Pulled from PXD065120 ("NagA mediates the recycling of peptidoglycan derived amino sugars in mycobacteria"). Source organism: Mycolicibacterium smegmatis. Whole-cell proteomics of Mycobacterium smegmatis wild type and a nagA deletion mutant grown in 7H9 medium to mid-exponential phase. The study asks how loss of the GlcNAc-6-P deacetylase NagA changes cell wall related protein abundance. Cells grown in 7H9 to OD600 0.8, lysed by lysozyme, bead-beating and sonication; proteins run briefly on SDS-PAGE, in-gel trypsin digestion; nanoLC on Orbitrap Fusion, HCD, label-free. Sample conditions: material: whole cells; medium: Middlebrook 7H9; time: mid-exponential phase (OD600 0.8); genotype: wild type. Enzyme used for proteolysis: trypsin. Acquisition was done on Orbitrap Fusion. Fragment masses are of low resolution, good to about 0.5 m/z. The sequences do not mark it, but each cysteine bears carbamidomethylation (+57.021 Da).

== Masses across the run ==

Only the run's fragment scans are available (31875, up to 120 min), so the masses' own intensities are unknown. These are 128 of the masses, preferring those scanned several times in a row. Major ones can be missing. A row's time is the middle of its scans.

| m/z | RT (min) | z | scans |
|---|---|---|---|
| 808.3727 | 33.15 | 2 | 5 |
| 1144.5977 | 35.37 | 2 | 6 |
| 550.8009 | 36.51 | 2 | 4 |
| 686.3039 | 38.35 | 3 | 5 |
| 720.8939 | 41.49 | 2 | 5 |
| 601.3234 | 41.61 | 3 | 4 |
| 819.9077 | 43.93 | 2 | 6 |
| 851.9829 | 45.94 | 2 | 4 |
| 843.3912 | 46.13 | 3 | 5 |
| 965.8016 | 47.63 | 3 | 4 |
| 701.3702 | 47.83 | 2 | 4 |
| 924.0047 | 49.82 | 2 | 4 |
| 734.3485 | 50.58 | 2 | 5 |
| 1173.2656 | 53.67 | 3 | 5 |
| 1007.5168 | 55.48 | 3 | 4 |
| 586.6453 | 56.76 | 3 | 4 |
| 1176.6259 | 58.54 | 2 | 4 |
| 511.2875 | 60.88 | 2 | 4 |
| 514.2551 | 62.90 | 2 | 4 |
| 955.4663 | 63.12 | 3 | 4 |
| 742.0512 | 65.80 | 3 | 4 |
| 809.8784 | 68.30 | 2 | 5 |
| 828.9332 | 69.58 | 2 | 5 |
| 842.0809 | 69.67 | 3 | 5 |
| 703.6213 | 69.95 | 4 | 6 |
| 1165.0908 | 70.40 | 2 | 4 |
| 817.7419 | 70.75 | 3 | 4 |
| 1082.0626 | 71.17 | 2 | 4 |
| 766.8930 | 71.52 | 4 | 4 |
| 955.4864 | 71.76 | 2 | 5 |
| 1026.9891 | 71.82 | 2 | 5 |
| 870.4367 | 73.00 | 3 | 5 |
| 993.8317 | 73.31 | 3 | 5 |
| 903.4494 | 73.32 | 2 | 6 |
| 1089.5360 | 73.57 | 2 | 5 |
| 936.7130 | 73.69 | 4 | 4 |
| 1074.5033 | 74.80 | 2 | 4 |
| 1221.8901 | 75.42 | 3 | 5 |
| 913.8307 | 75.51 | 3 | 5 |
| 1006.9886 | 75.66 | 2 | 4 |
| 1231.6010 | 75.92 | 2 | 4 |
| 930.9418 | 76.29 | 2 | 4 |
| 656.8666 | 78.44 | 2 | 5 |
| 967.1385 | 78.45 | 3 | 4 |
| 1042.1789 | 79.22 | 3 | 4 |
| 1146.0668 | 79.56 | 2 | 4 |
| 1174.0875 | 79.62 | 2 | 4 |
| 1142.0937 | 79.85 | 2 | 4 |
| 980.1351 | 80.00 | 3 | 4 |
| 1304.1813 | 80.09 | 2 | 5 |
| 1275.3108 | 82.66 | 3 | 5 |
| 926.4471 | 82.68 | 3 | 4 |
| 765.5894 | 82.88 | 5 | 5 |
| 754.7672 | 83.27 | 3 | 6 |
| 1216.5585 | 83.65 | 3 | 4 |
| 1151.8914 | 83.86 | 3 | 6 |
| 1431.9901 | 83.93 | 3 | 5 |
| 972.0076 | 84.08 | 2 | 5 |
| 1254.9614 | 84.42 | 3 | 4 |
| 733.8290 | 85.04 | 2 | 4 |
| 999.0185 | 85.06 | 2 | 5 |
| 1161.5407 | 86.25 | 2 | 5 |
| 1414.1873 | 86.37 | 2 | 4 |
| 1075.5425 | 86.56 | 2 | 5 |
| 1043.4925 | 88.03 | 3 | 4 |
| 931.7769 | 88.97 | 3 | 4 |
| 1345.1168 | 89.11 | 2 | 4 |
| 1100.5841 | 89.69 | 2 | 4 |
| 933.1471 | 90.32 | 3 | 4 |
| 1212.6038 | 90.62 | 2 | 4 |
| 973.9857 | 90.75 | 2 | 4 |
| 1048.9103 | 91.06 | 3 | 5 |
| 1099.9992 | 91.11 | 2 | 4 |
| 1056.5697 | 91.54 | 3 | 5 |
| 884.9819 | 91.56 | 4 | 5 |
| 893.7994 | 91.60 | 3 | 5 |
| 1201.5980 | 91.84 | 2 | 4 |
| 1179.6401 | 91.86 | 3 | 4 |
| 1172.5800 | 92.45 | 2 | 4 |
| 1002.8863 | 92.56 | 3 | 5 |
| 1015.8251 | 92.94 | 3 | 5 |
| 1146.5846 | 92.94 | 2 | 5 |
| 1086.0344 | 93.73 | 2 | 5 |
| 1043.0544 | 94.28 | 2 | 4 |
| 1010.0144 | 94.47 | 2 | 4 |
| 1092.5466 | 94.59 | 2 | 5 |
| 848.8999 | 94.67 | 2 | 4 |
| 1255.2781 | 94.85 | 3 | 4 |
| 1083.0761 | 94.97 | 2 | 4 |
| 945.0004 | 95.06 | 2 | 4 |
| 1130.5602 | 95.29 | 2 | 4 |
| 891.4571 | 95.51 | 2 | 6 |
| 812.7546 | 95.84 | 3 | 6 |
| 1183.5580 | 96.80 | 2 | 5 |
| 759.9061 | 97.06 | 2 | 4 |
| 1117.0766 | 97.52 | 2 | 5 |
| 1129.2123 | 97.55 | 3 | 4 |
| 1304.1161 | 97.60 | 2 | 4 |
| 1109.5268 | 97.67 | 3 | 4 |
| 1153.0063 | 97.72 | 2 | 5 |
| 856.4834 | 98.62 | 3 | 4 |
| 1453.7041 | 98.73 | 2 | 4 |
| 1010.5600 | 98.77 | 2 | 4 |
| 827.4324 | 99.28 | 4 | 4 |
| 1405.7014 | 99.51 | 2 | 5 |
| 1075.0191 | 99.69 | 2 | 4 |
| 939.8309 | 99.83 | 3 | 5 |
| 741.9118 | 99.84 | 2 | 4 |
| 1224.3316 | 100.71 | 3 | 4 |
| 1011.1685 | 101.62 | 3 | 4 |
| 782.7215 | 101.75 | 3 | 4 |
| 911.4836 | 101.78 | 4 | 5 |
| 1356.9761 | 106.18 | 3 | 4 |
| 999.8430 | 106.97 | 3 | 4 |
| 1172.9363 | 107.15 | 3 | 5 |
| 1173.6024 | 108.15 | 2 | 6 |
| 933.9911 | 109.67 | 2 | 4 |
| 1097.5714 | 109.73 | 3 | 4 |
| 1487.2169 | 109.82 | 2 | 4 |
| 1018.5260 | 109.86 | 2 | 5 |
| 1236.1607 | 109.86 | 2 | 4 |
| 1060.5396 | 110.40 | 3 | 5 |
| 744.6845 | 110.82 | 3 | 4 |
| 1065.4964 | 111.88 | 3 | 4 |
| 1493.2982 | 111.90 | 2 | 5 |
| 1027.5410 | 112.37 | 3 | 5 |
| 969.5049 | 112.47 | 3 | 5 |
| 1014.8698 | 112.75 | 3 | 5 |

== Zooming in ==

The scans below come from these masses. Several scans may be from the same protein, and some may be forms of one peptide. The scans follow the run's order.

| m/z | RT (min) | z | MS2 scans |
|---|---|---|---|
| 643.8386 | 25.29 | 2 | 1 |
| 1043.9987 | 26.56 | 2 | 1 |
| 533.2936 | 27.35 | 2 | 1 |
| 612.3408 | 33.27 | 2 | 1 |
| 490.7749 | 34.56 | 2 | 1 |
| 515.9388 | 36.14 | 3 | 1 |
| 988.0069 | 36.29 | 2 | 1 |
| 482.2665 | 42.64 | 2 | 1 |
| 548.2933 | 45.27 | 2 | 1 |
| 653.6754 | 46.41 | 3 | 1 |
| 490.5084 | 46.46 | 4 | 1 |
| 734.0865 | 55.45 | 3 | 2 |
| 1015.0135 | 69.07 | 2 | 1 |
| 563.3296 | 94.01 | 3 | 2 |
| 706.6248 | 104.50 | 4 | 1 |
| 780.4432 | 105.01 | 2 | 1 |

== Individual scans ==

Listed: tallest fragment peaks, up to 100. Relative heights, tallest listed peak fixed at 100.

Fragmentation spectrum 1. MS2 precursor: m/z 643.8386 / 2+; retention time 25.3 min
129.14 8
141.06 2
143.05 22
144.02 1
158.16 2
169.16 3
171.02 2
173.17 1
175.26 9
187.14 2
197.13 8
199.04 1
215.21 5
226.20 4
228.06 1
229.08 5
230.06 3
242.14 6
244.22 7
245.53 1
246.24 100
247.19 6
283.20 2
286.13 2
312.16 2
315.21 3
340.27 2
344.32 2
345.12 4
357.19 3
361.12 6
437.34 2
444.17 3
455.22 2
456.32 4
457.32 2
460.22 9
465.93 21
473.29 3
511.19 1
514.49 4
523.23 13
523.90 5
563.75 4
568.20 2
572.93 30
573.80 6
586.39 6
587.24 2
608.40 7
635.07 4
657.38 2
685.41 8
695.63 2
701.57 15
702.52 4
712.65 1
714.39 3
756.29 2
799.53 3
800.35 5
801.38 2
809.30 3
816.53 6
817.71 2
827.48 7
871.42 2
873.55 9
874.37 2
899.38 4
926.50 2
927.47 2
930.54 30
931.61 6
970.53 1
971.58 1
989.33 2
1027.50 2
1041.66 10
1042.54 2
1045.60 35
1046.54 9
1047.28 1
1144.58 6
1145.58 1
What it could be: {"AAVDGGDKIVDAR": "high"}
What each peak is: {"y2": 246.24, "y10": 1045.60, "y11^2": 572.93, "y9": 930.54, "b2": 143.05, "y9^2": 465.93, "y6": 701.57, "y10^2": 523.23, "b11": 1041.66, "y1": 175.26, "y4": 460.22, "y8": 873.55, "y10 isotope": 1046.54, "y12^2": 608.40, "b9": 827.48, "y9 isotope": 931.61, "y11": 1144.58, "y7": 816.53, "b3": 242.14, "y3": 361.12, "b7": 586.39, "y6 isotope": 702.52, "prec-H2O^2": 635.07, "b4": 357.19, "b8": 714.39, "y8^2": 437.34, "b11 isotope": 1042.54, "y7 isotope": 817.71, "y8 isotope": 874.37, "b7 isotope": 587.24, "y11 isotope": 1145.58}

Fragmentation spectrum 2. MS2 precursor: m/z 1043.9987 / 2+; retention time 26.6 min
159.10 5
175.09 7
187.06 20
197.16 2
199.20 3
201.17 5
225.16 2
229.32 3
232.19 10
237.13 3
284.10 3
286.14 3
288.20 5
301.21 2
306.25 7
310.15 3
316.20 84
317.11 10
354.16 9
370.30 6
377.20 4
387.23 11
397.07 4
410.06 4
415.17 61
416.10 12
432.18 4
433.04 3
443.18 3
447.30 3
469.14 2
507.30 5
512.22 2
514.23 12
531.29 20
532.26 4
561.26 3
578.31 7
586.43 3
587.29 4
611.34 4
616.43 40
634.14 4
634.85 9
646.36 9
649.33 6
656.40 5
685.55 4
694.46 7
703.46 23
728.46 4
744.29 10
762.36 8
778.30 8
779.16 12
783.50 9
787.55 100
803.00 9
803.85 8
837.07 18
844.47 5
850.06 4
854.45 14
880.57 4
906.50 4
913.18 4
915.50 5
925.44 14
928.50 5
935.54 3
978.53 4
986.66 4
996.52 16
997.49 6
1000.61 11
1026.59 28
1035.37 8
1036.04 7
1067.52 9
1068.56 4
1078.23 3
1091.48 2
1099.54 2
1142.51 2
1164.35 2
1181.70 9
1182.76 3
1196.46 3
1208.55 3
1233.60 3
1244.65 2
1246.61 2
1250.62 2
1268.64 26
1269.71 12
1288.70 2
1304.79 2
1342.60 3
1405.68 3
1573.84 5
What it could be: {"DAEVVPAHSNAAAAHDVAEGR": "high"}
What each peak is: {"y16^2": 787.55, "b3": 316.20, "b4": 415.17, "y13": 1268.64, "y14^2": 703.46, "y5": 531.29, "b2": 187.06, "y17^2": 837.07, "y10": 996.52, "y8": 854.45, "y9": 925.44, "b4 isotope": 416.10, "b5": 514.23, "y13 isotope": 1269.71, "a4": 387.23, "y2": 232.19, "y7": 783.50, "y13^2": 634.85, "y6": 646.36, "y11": 1067.52, "y12": 1181.70, "y1": 175.09, "y10 isotope": 997.49, "a3": 288.20, "a2": 159.10, "y16": 1573.84, "y20^2": 986.66, "y10-H2O": 978.53, "y5 isotope": 532.26, "y4": 432.18, "b9": 906.50, "b6": 611.34, "y11 isotope": 1068.56, "y14": 1405.68, "b13": 1233.60, "y12 isotope": 1182.76, "y13-H2O": 1250.62, "b11": 1091.48, "b14": 1304.79}

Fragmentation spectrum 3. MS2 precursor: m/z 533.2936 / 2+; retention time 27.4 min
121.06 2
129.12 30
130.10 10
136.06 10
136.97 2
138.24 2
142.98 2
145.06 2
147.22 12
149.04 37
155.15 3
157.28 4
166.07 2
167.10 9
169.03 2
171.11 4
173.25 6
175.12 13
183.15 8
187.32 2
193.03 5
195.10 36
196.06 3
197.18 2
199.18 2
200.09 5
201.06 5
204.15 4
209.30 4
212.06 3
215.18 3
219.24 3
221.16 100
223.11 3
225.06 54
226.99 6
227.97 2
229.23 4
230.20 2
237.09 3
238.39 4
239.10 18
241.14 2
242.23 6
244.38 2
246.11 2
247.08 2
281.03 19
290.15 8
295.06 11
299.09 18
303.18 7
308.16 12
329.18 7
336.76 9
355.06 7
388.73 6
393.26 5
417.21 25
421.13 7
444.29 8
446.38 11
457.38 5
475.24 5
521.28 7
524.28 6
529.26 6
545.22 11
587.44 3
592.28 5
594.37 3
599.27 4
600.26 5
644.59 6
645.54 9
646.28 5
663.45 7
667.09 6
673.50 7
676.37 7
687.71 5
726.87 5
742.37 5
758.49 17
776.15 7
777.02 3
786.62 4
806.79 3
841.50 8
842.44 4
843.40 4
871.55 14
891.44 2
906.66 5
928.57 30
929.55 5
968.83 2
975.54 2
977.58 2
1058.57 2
What it could be: {"HGILIDGNAR": "high"}
What each peak is: {"b2": 195.10, "y9": 928.57, "y4": 417.21, "y7": 758.49, "y8": 871.55, "y1": 175.12, "b3": 308.16, "b9^2": 446.38, "a2": 167.10, "y6": 645.54, "b3-H2O": 290.15, "a4": 393.26, "y9 isotope": 929.55, "y2-NH3": 229.23, "y2": 246.11, "b9": 891.44}

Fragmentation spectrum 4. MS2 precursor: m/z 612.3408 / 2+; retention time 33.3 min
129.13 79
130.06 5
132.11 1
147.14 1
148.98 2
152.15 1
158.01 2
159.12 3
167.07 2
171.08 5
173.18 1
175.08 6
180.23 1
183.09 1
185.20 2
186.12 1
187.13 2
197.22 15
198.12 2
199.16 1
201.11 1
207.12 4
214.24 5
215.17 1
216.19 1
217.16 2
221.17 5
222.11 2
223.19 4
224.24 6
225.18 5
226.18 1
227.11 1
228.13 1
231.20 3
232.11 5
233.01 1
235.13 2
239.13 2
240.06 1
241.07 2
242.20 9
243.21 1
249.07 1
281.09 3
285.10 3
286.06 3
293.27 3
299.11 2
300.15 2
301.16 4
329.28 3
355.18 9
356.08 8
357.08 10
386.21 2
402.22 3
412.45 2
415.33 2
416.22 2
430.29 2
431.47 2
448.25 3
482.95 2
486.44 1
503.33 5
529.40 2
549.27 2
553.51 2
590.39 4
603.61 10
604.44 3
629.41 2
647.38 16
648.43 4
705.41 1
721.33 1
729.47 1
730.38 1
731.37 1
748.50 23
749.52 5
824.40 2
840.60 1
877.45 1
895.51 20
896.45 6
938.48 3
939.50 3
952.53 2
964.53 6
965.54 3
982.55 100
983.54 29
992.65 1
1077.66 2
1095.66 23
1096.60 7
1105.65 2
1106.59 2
What it could be: {"KISFTGSTGIGR": "high"}
What each peak is: {"y10": 982.55, "y10 isotope": 983.54, "y11": 1095.66, "y8": 748.50, "y9": 895.51, "y7": 647.38, "prec-H2O^2": 603.61, "b2": 242.20, "y11 isotope": 1096.60, "y1": 175.08, "b2-H2O": 224.24, "y9 isotope": 896.45, "y8 isotope": 749.52, "y2": 232.11, "y5": 503.33, "y6": 590.39, "y7 isotope": 648.43, "a3": 301.16, "b3": 329.28, "y4": 402.22}

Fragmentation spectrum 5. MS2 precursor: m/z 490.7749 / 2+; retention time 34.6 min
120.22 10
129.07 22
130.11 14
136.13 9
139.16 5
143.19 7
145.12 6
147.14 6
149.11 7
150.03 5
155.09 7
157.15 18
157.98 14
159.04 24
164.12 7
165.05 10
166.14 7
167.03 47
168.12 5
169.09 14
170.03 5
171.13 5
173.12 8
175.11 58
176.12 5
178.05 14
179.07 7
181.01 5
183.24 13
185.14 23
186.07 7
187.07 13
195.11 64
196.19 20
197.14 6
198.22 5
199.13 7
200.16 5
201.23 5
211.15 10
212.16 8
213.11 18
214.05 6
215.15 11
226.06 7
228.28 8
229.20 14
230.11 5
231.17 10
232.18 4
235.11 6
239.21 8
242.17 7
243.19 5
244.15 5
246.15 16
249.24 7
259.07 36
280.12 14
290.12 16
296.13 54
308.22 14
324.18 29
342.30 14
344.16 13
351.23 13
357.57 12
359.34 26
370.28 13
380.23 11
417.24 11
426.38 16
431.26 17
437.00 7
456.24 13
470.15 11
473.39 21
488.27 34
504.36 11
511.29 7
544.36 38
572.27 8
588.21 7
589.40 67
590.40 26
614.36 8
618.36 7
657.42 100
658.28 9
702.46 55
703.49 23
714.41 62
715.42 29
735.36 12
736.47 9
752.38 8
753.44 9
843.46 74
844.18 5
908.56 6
What it could be: {"HWLAANLR": "high"}
What each peak is: {"y6": 657.42, "y7": 843.46, "y1": 175.11, "a2": 296.13, "y5": 544.36, "b2": 324.18, "imm(W)": 159.04, "y4": 473.39, "y1-H2O": 157.15, "y4-NH3": 456.24, "y6 isotope": 658.28}

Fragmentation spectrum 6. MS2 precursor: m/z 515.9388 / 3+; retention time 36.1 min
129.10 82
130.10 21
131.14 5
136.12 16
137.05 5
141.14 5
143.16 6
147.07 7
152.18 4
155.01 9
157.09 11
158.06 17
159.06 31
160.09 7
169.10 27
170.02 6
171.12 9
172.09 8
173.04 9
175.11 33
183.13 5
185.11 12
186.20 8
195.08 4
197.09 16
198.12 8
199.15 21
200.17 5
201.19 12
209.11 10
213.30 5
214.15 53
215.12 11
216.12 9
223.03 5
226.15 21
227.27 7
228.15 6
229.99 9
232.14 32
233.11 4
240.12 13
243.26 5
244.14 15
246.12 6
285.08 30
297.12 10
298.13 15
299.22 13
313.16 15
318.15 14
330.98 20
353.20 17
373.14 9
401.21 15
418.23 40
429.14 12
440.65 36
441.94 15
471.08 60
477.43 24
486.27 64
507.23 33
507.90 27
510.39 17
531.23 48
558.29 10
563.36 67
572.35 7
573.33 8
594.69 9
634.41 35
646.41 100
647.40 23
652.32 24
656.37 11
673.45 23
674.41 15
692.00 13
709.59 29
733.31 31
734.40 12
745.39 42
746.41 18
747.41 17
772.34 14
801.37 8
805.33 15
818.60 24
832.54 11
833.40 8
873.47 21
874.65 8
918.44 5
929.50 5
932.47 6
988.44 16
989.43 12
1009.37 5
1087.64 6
What it could be: {"KDGGTVDKVDIWGR": "high"}
What each peak is: {"y5": 646.41, "y2-H2O": 214.15, "y4": 531.23, "y6": 745.39, "y3": 418.23, "y1": 175.11, "y2": 232.14, "imm(W)": 159.06, "y13^2": 709.59, "y12^2": 652.32, "y5 isotope": 647.40, "b7": 673.45, "y7": 873.47, "b2-H2O": 226.15, "y6 isotope": 746.41, "y1-NH3": 158.06, "y8": 988.44, "b8^2 or y3-NH3": 401.21, "b2": 244.14, "y8 isotope": 989.43, "y1-H2O": 157.09, "b6": 558.29, "y7 isotope": 874.65, "b8": 801.37, "y9": 1087.64}

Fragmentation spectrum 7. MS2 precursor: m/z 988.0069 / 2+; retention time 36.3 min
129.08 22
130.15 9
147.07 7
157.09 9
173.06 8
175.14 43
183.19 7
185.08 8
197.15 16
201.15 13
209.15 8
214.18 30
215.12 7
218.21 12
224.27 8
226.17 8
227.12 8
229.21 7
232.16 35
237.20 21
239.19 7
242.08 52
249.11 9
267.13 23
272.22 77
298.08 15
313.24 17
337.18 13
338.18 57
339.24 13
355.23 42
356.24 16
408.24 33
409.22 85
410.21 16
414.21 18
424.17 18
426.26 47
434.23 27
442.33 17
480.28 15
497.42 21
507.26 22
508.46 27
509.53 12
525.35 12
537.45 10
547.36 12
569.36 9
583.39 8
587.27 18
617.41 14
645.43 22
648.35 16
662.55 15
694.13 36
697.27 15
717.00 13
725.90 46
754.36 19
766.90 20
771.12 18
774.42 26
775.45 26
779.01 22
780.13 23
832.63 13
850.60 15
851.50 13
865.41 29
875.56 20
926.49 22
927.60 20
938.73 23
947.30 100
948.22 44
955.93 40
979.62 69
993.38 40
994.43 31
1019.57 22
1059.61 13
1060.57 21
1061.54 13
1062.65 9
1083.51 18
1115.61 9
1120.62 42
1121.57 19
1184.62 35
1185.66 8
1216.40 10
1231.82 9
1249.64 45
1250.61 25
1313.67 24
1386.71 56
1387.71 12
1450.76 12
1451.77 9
What it could be: {"QLLAVHETAEEM(+15.99)VVHPR": "high"}
What each peak is: {"y3": 409.22, "y2": 272.22, "b3-NH3": 338.18, "b2": 242.08, "b4": 426.26, "y12^2": 725.90, "y1": 175.14, "b3": 355.23, "y10": 1184.62, "b4-H2O": 408.24, "a2": 214.18, "y7-H2O": 865.41, "y4 or b5-NH3": 508.46, "b7-NH3": 774.42, "y11": 1313.67, "b6-NH3": 645.43, "a5": 497.42, "b8-NH3": 875.56, "y6": 754.36, "y9": 1083.51, "y3 isotope": 410.21, "b6": 662.55, "b3-H2O": 337.18, "b5": 525.35, "y12": 1450.76, "y1-H2O": 157.09, "y12 isotope": 1451.77, "y10 isotope": 1185.66, "b2-H2O": 224.27}

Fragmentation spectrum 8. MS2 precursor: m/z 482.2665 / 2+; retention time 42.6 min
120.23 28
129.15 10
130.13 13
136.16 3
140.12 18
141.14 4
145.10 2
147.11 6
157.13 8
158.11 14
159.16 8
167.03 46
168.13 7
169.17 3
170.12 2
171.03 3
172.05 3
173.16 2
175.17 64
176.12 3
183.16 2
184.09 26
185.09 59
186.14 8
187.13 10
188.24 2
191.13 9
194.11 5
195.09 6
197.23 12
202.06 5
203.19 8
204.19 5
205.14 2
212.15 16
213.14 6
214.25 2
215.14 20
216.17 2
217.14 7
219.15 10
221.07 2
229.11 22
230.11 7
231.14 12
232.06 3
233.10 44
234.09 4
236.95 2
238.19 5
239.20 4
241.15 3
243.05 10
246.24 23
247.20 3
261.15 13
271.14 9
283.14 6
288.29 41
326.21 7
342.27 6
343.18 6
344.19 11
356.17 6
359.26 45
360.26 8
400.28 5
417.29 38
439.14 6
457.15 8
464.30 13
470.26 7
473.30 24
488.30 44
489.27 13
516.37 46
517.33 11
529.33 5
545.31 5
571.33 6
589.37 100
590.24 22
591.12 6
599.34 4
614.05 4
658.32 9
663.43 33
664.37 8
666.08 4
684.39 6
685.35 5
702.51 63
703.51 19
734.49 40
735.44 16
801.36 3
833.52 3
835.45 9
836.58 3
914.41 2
What it could be: {"QTAFVELR": "high"}
What each peak is: {"y1": 175.17, "y4": 516.37, "y2": 288.29, "y6": 734.49, "y3": 417.29, "y5": 663.43, "imm(F)": 120.23, "prec-H2O^2": 473.30, "b2-H2O": 212.15, "y6 isotope": 735.44, "y1-NH3": 158.11, "y4 isotope": 517.33, "y7": 835.45, "b6-H2O": 658.32, "y5 isotope": 664.37, "y1-H2O": 157.13, "b3-H2O": 283.14, "y3-NH3": 400.28, "b5-H2O": 529.33, "y7 isotope": 836.58}

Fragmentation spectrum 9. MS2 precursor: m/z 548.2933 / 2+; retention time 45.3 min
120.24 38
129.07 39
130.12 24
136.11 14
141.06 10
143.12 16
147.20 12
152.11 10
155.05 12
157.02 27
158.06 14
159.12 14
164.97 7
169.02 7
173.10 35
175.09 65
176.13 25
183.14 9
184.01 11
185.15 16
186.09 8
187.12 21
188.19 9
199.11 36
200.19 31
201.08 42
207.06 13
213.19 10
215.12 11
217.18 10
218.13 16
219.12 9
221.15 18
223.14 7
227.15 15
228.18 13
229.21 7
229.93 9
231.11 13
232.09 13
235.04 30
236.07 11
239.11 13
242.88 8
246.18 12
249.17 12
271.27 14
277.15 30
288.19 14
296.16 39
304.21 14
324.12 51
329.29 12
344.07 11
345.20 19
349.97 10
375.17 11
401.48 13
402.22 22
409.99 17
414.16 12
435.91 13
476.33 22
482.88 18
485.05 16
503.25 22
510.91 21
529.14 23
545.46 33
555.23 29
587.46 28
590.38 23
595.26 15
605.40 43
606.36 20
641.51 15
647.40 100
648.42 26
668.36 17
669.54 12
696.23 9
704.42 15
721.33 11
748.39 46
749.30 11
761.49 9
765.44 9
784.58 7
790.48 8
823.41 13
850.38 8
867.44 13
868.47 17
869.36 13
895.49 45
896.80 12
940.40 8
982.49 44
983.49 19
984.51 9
Compared with scan 4, this peptide measures about 128.09 Da lighter. The peaks in common include scan 4's y1, y4, y5, y6, y7, y8, y9 and y10. Shifted by that mass: scan 4's b3 to 201.08 (b2 here).
What it could be: {"ISFTGSTGIGR": "high"}
What each peak is: {"y7": 647.40, "y1": 175.09, "y7^2": 324.12, "y8": 748.39, "y9": 895.49, "y10": 982.49, "b2": 201.08, "y6^2": 296.16, "imm(F)": 120.24, "a2": 173.10, "y7 isotope": 648.42, "y6": 590.38, "y5": 503.25, "y4": 402.22, "y3": 345.20, "y10 isotope": 983.49, "y2-NH3": 215.12, "y8 isotope": 749.30, "b2-H2O": 183.14}

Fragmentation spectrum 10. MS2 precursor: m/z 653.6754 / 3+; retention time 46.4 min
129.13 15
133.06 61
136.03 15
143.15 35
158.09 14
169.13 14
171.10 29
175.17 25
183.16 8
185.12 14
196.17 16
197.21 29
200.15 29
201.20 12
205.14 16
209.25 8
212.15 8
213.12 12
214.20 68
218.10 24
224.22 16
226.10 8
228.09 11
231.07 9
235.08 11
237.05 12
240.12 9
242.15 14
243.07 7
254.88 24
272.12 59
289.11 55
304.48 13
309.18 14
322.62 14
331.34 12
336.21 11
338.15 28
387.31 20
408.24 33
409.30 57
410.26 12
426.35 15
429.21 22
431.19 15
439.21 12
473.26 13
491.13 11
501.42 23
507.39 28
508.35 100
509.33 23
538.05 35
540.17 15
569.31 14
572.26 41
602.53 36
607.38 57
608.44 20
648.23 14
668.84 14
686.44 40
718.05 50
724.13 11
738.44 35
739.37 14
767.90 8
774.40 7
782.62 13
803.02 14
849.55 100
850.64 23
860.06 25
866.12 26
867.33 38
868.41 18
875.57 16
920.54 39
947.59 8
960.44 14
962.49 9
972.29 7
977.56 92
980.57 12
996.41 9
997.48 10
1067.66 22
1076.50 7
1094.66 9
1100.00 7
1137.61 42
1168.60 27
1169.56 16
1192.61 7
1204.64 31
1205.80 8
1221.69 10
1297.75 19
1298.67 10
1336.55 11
Against scan 7, this peptide measures about 15.99 Da lighter. Recurring here: that scan's b2, b4, y1, y2 and y3. Moved by the same mass, divided by the ion's charge: that scan's y6 to 738.44, y9 to 1067.66, y10 to 1168.60, y11 to 1297.75, y12^2 to 718.05.
What it could be: {"QLLAVHETAEEMVVHPR": "high"}
What each peak is: {"y4": 508.35, "a2": 214.20, "y2": 272.12, "y5": 607.38, "y3": 409.30, "y12^2": 718.05, "y7": 867.33, "b11-H2O^2": 602.53, "y6": 738.44, "b10-H2O^2": 538.05, "b4-H2O": 408.24, "b5-H2O": 507.39, "y10": 1168.60, "y1": 175.17, "y4^2": 254.88, "y4 isotope": 509.33, "y9": 1067.66, "y5 isotope": 608.44, "y11": 1297.75, "y7 isotope": 868.41, "y10 isotope": 1169.56, "b4": 426.35, "y6 isotope": 739.37, "y14^2": 803.02, "b2": 242.15, "y1-NH3": 158.09, "y3 isotope": 410.26, "b11": 1221.69, "y11 isotope": 1298.67, "b7-NH3": 774.40}

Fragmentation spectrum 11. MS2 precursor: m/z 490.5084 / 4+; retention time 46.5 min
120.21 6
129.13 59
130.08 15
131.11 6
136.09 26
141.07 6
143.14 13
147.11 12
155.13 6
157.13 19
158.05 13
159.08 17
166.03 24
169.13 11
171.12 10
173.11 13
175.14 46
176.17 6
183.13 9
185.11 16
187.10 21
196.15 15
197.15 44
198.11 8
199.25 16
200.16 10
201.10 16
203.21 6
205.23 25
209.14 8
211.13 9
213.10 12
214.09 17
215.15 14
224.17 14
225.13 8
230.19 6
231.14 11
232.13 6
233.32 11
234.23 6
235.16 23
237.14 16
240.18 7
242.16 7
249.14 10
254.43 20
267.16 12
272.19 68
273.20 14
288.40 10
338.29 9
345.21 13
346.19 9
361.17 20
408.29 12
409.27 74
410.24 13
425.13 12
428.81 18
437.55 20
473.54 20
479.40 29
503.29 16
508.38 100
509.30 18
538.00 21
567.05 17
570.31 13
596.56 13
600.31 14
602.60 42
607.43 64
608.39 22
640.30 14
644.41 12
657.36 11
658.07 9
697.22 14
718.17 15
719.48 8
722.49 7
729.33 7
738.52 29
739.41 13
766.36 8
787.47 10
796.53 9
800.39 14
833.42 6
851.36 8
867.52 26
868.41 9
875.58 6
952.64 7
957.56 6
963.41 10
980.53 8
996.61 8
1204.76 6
The same neutral mass as scan 10, in a different charge state and at about the same time. The peaks in common include that scan's b2, y1, y2, y3, y4, y5, y6 and y7.
What it could be: {"QLLAVHETAEEMVVHPR": "high"}
What each peak is: {"y4": 508.38, "y3": 409.27, "y2": 272.19, "y5": 607.43, "y1": 175.14, "b11-H2O^2": 602.60, "y6": 738.52, "y7": 867.52, "y5 isotope": 608.39, "b10-H2O^2": 538.00, "y1-H2O": 157.13, "y4 isotope": 509.30, "b2-H2O": 224.17, "y3 isotope": 410.24, "y6 isotope": 739.41, "b6-H2O": 644.41, "b4-H2O": 408.29, "y7 isotope": 868.41, "b3-NH3": 338.29, "y8": 996.61, "b2": 242.16, "b8-NH3": 875.58}

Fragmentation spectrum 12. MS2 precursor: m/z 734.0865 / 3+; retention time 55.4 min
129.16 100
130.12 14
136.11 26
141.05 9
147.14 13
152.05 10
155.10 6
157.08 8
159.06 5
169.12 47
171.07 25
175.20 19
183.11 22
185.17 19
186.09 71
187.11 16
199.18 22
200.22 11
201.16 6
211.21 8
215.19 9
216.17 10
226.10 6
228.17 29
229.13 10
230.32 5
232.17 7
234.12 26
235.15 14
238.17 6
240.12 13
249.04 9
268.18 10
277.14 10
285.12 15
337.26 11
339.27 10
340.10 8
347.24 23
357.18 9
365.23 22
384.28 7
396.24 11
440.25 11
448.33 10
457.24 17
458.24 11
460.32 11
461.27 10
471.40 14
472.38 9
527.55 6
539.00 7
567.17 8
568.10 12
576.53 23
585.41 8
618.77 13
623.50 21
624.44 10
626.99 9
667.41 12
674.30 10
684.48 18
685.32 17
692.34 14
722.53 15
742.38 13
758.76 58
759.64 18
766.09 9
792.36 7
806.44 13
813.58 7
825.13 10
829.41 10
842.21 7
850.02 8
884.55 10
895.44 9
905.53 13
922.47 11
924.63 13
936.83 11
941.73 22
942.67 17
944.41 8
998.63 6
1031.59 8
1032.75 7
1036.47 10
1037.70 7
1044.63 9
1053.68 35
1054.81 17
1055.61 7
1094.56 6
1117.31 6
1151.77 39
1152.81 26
What it could be: {"LASGPGTTPPAVPLGTVVQPGKR": "high"}
What each peak is: {"y15^2": 758.76, "y11": 1151.77, "y11 isotope": 1152.81, "y11^2": 576.53, "y9": 941.73, "y1": 175.20, "b2": 185.17, "y6": 684.48, "y4": 457.24, "y9^2": 471.40, "y9-NH3": 924.63, "b8-H2O or y6-NH3": 667.41, "y19^2": 936.83, "y8": 884.55, "b12-H2O": 1031.59, "y5": 585.41, "b12-H2O isotope": 1032.75}

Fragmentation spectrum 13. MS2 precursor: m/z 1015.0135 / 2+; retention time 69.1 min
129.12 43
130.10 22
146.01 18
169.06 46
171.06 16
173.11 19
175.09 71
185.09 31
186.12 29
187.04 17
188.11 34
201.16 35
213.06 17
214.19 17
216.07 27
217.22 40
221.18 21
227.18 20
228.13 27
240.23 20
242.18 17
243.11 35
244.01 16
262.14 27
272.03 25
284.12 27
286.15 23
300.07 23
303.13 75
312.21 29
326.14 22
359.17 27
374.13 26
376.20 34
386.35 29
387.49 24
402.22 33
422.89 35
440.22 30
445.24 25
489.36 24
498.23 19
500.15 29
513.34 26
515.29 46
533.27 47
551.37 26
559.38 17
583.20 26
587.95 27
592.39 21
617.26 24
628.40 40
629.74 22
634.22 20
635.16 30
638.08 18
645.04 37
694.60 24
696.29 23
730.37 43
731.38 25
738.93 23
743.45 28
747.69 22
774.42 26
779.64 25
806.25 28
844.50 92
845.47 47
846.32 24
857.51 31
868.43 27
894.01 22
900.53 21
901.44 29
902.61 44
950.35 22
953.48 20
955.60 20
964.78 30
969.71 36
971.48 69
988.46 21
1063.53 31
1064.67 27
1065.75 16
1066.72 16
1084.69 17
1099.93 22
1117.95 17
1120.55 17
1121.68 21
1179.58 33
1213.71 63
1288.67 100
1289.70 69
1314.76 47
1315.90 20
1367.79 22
What it could be: {"LEAGQSETELNNDLLVGAR": "high"}
What each peak is: {"y3": 303.13, "y1": 175.09, "y9": 971.48, "y11": 1213.71, "y12": 1314.76, "y5": 515.29, "y6": 628.40, "b2": 243.11, "y4": 402.22, "y8": 857.51, "y7": 743.45, "y2-H2O": 228.13, "a3 or y3-NH3": 286.15, "y17^2": 894.01, "y12 isotope": 1315.90, "y9-H2O": 953.48, "y5-NH3": 498.23, "y10": 1084.69}

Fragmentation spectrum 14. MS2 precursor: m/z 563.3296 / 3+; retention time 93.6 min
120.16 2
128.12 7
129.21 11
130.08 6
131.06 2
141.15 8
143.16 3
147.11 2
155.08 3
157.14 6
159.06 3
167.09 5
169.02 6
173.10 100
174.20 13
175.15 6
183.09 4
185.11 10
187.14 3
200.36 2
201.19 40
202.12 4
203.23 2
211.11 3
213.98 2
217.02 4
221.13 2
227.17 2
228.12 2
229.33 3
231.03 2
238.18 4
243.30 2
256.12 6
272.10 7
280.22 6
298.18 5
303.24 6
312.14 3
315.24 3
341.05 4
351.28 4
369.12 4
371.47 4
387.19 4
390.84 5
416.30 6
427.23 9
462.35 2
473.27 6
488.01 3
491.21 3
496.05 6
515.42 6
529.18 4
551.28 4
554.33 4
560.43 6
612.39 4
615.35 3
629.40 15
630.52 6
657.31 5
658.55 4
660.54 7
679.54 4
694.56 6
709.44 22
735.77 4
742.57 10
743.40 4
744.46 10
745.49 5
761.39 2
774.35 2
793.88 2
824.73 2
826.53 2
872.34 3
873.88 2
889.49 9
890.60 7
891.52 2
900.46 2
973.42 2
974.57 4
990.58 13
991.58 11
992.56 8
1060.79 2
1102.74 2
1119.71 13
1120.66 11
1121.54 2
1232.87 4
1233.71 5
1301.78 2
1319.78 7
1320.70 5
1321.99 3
What it could be: {"TVAPSLETFLNVIRK": "high"}
What each peak is: {"a2": 173.10, "b2": 201.19, "y5": 629.40, "y8": 990.58, "y9": 1119.71, "y1-H2O": 129.21, "y6": 742.57, "b4^2": 185.11, "y13^2": 744.46, "y7": 889.49, "b3": 272.10, "y11": 1319.78, "y11^2": 660.54, "y5 isotope": 630.52, "y9^2": 560.43, "y4": 515.42, "y3": 416.30, "y2": 303.24, "y8^2": 496.05, "y11 isotope": 1320.70, "y6 isotope": 743.40, "b2-H2O": 183.09, "y10": 1232.87, "b4": 369.12, "imm(F)": 120.16, "y1": 147.11}

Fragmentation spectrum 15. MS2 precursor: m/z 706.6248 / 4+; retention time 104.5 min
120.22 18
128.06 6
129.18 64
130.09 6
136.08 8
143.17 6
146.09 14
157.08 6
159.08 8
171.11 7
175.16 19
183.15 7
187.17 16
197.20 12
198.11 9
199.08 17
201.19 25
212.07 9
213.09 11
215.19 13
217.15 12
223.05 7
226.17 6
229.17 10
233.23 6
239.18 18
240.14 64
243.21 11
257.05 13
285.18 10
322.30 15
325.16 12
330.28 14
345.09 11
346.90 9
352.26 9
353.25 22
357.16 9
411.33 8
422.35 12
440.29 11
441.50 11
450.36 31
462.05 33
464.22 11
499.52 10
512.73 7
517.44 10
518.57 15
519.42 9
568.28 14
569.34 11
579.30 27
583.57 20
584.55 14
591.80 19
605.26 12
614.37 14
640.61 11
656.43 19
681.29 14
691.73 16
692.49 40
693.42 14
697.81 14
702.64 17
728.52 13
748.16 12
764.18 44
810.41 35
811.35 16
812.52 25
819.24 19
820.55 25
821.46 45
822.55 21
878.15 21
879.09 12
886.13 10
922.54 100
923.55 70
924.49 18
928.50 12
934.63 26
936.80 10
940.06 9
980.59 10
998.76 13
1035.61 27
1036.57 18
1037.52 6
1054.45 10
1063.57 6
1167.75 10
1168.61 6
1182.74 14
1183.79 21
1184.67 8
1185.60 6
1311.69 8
What it could be: {"QQLSELEKLDIGSAEFITELEKFR": "high"}
What each peak is: {"y7": 922.54, "y7 isotope": 923.55, "b2-NH3": 240.14, "b2^2": 129.18, "y6": 821.46, "y13^2": 764.18, "y5": 692.49, "b7-H2O": 810.41, "y7^2": 462.05, "y3": 450.36, "y8": 1035.61, "y4": 579.30, "y16^2": 934.63, "y14^2": 820.55, "b3-NH3": 353.25, "y15^2": 878.15, "y6 isotope": 822.55, "y1": 175.16, "y10^2": 656.43, "b2-H2O": 239.18, "y8 isotope": 1036.57, "b7-H2O isotope": 811.35, "y8^2": 518.57, "y2": 322.30, "y5 isotope": 693.42, "y9": 1182.74, "b5-H2O": 568.28, "y17^2": 998.76, "a8": 928.50, "b4-NH3": 440.29, "b16-H2O^2": 886.13, "a2": 229.17, "y5^2": 346.90, "b3-H2O": 352.26, "y6^2": 411.33, "y10": 1311.69, "y1-H2O": 157.08}

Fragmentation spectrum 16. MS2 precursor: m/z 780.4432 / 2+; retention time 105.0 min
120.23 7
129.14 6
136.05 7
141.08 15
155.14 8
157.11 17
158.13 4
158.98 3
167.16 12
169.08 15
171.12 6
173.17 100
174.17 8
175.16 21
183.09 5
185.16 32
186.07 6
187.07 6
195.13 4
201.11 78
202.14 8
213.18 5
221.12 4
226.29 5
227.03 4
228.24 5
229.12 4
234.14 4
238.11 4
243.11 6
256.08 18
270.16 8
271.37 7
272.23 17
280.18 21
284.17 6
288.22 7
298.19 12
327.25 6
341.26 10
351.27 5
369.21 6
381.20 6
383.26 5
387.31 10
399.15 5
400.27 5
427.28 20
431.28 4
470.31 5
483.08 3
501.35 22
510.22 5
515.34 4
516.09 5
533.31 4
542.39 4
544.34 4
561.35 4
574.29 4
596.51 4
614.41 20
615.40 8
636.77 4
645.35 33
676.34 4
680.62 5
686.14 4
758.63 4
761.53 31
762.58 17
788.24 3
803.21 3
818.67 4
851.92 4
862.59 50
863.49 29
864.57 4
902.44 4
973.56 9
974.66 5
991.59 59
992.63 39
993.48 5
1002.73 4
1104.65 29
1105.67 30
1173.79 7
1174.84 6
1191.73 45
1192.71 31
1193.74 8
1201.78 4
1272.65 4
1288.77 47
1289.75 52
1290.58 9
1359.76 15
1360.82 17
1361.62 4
Against scan 14, the neutral mass is about 128.10 Da lighter. Shared peaks include scan 14's b2, b3 and b4. Shifted by that mass: scan 14's y2 to 175.16 (y1 here), y3 to 288.22 (y2 here), y4 to 387.31 (y3 here), y5 to 501.35 (y4 here), y6 to 614.41 (y5 here).
What it could be: {"TVAPSLETFLNVIR": "high"}
What each peak is: {"a2": 173.17, "b2": 201.11, "y8": 991.59, "y7": 862.59, "y11": 1288.77, "y10": 1191.73, "y8 isotope": 992.63, "y11^2": 645.35, "y6": 761.53, "y10 isotope": 1192.71, "y7 isotope": 863.49, "y9": 1104.65, "y4": 501.35, "y1": 175.16, "y5": 614.41, "b3": 272.23, "y1-H2O": 157.11, "y6 isotope": 762.58, "y12": 1359.76, "y3": 387.31, "a4": 341.26, "y8-H2O": 973.56, "y2-H2O": 270.16, "y5 isotope": 615.40, "imm(F)": 120.23, "y2": 288.22, "b4": 369.21, "b2-H2O": 183.09, "b4-H2O": 351.27, "b12": 1272.65}

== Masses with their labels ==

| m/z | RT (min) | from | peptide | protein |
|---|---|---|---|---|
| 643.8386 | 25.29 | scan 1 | AAVDGGDKIVDAR | Hemerythrin HHE cation binding region (A0QV17) |
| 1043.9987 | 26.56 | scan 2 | DAEVVPAHSNAAAAHDVAEGR | pheA |
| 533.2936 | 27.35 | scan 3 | HGILIDGNAR | Succinic semialdehyde dehydrogenase (A0QQ05) |
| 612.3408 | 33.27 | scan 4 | KISFTGSTGIGR | Succinic semialdehyde dehydrogenase (A0QQ05) |
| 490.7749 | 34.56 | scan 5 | HWLAANLR | pheA |
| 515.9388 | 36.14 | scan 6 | KDGGTVDKVDIWGR | rpsF |
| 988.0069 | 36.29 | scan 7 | QLLAVHETAEEM(+15.99)VVHPR | Hemerythrin HHE cation binding region (A0QV17) |
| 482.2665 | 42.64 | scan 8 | QTAFVELR | Hemerythrin HHE cation binding region (A0QV17) |
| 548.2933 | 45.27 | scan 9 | ISFTGSTGIGR | Succinic semialdehyde dehydrogenase (A0QQ05) |
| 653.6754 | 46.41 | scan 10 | QLLAVHETAEEMVVHPR | Hemerythrin HHE cation binding region (A0QV17) |
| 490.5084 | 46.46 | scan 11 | QLLAVHETAEEMVVHPR | Hemerythrin HHE cation binding region (A0QV17) |
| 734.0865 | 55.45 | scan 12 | LASGPGTTPPAVPLGTVVQPGKR | glgE |
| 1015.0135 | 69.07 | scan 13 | LEAGQSETELNNDLLVGAR | glgE |
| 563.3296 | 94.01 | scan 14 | TVAPSLETFLNVIRK | rpsF |
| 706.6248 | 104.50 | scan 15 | QQLSELEKLDIGSAEFITELEKFR | Hemerythrin HHE cation binding region (A0QV17) |
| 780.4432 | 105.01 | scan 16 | TVAPSLETFLNVIR | rpsF |

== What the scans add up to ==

- Scans 1, 7, 8, 10, 11 and 15: 4 peptides of Hemerythrin HHE cation binding region (MSMEG_2415, A0QV17). These scans cover residues 44-68, 71-83 and 92-115 of its 192 residues.
- Scans 2 and 5: 2 peptides of Prephenate dehydratase (pheA, A0R643). These scans cover residues 124-152 of its 310 residues.
- Scans 3, 4 and 9: 3 peptides of Succinic semialdehyde dehydrogenase (MSMEG_0582, A0QQ05). These scans cover residues 14-23 and 230-241 of its 484 residues.
- Scans 6, 14 and 16: 3 peptides of Small ribosomal subunit protein bS6 (rpsF, A0R7F9). These scans cover residues 12-39 of its 90 residues.
- Scans 12 and 13: 2 peptides of Alpha-1,4-glucan:maltose-1-phosphate maltosyltransferase (glgE, Q9RP48). These scans cover residues 64-86 and 137-155 of its 697 residues.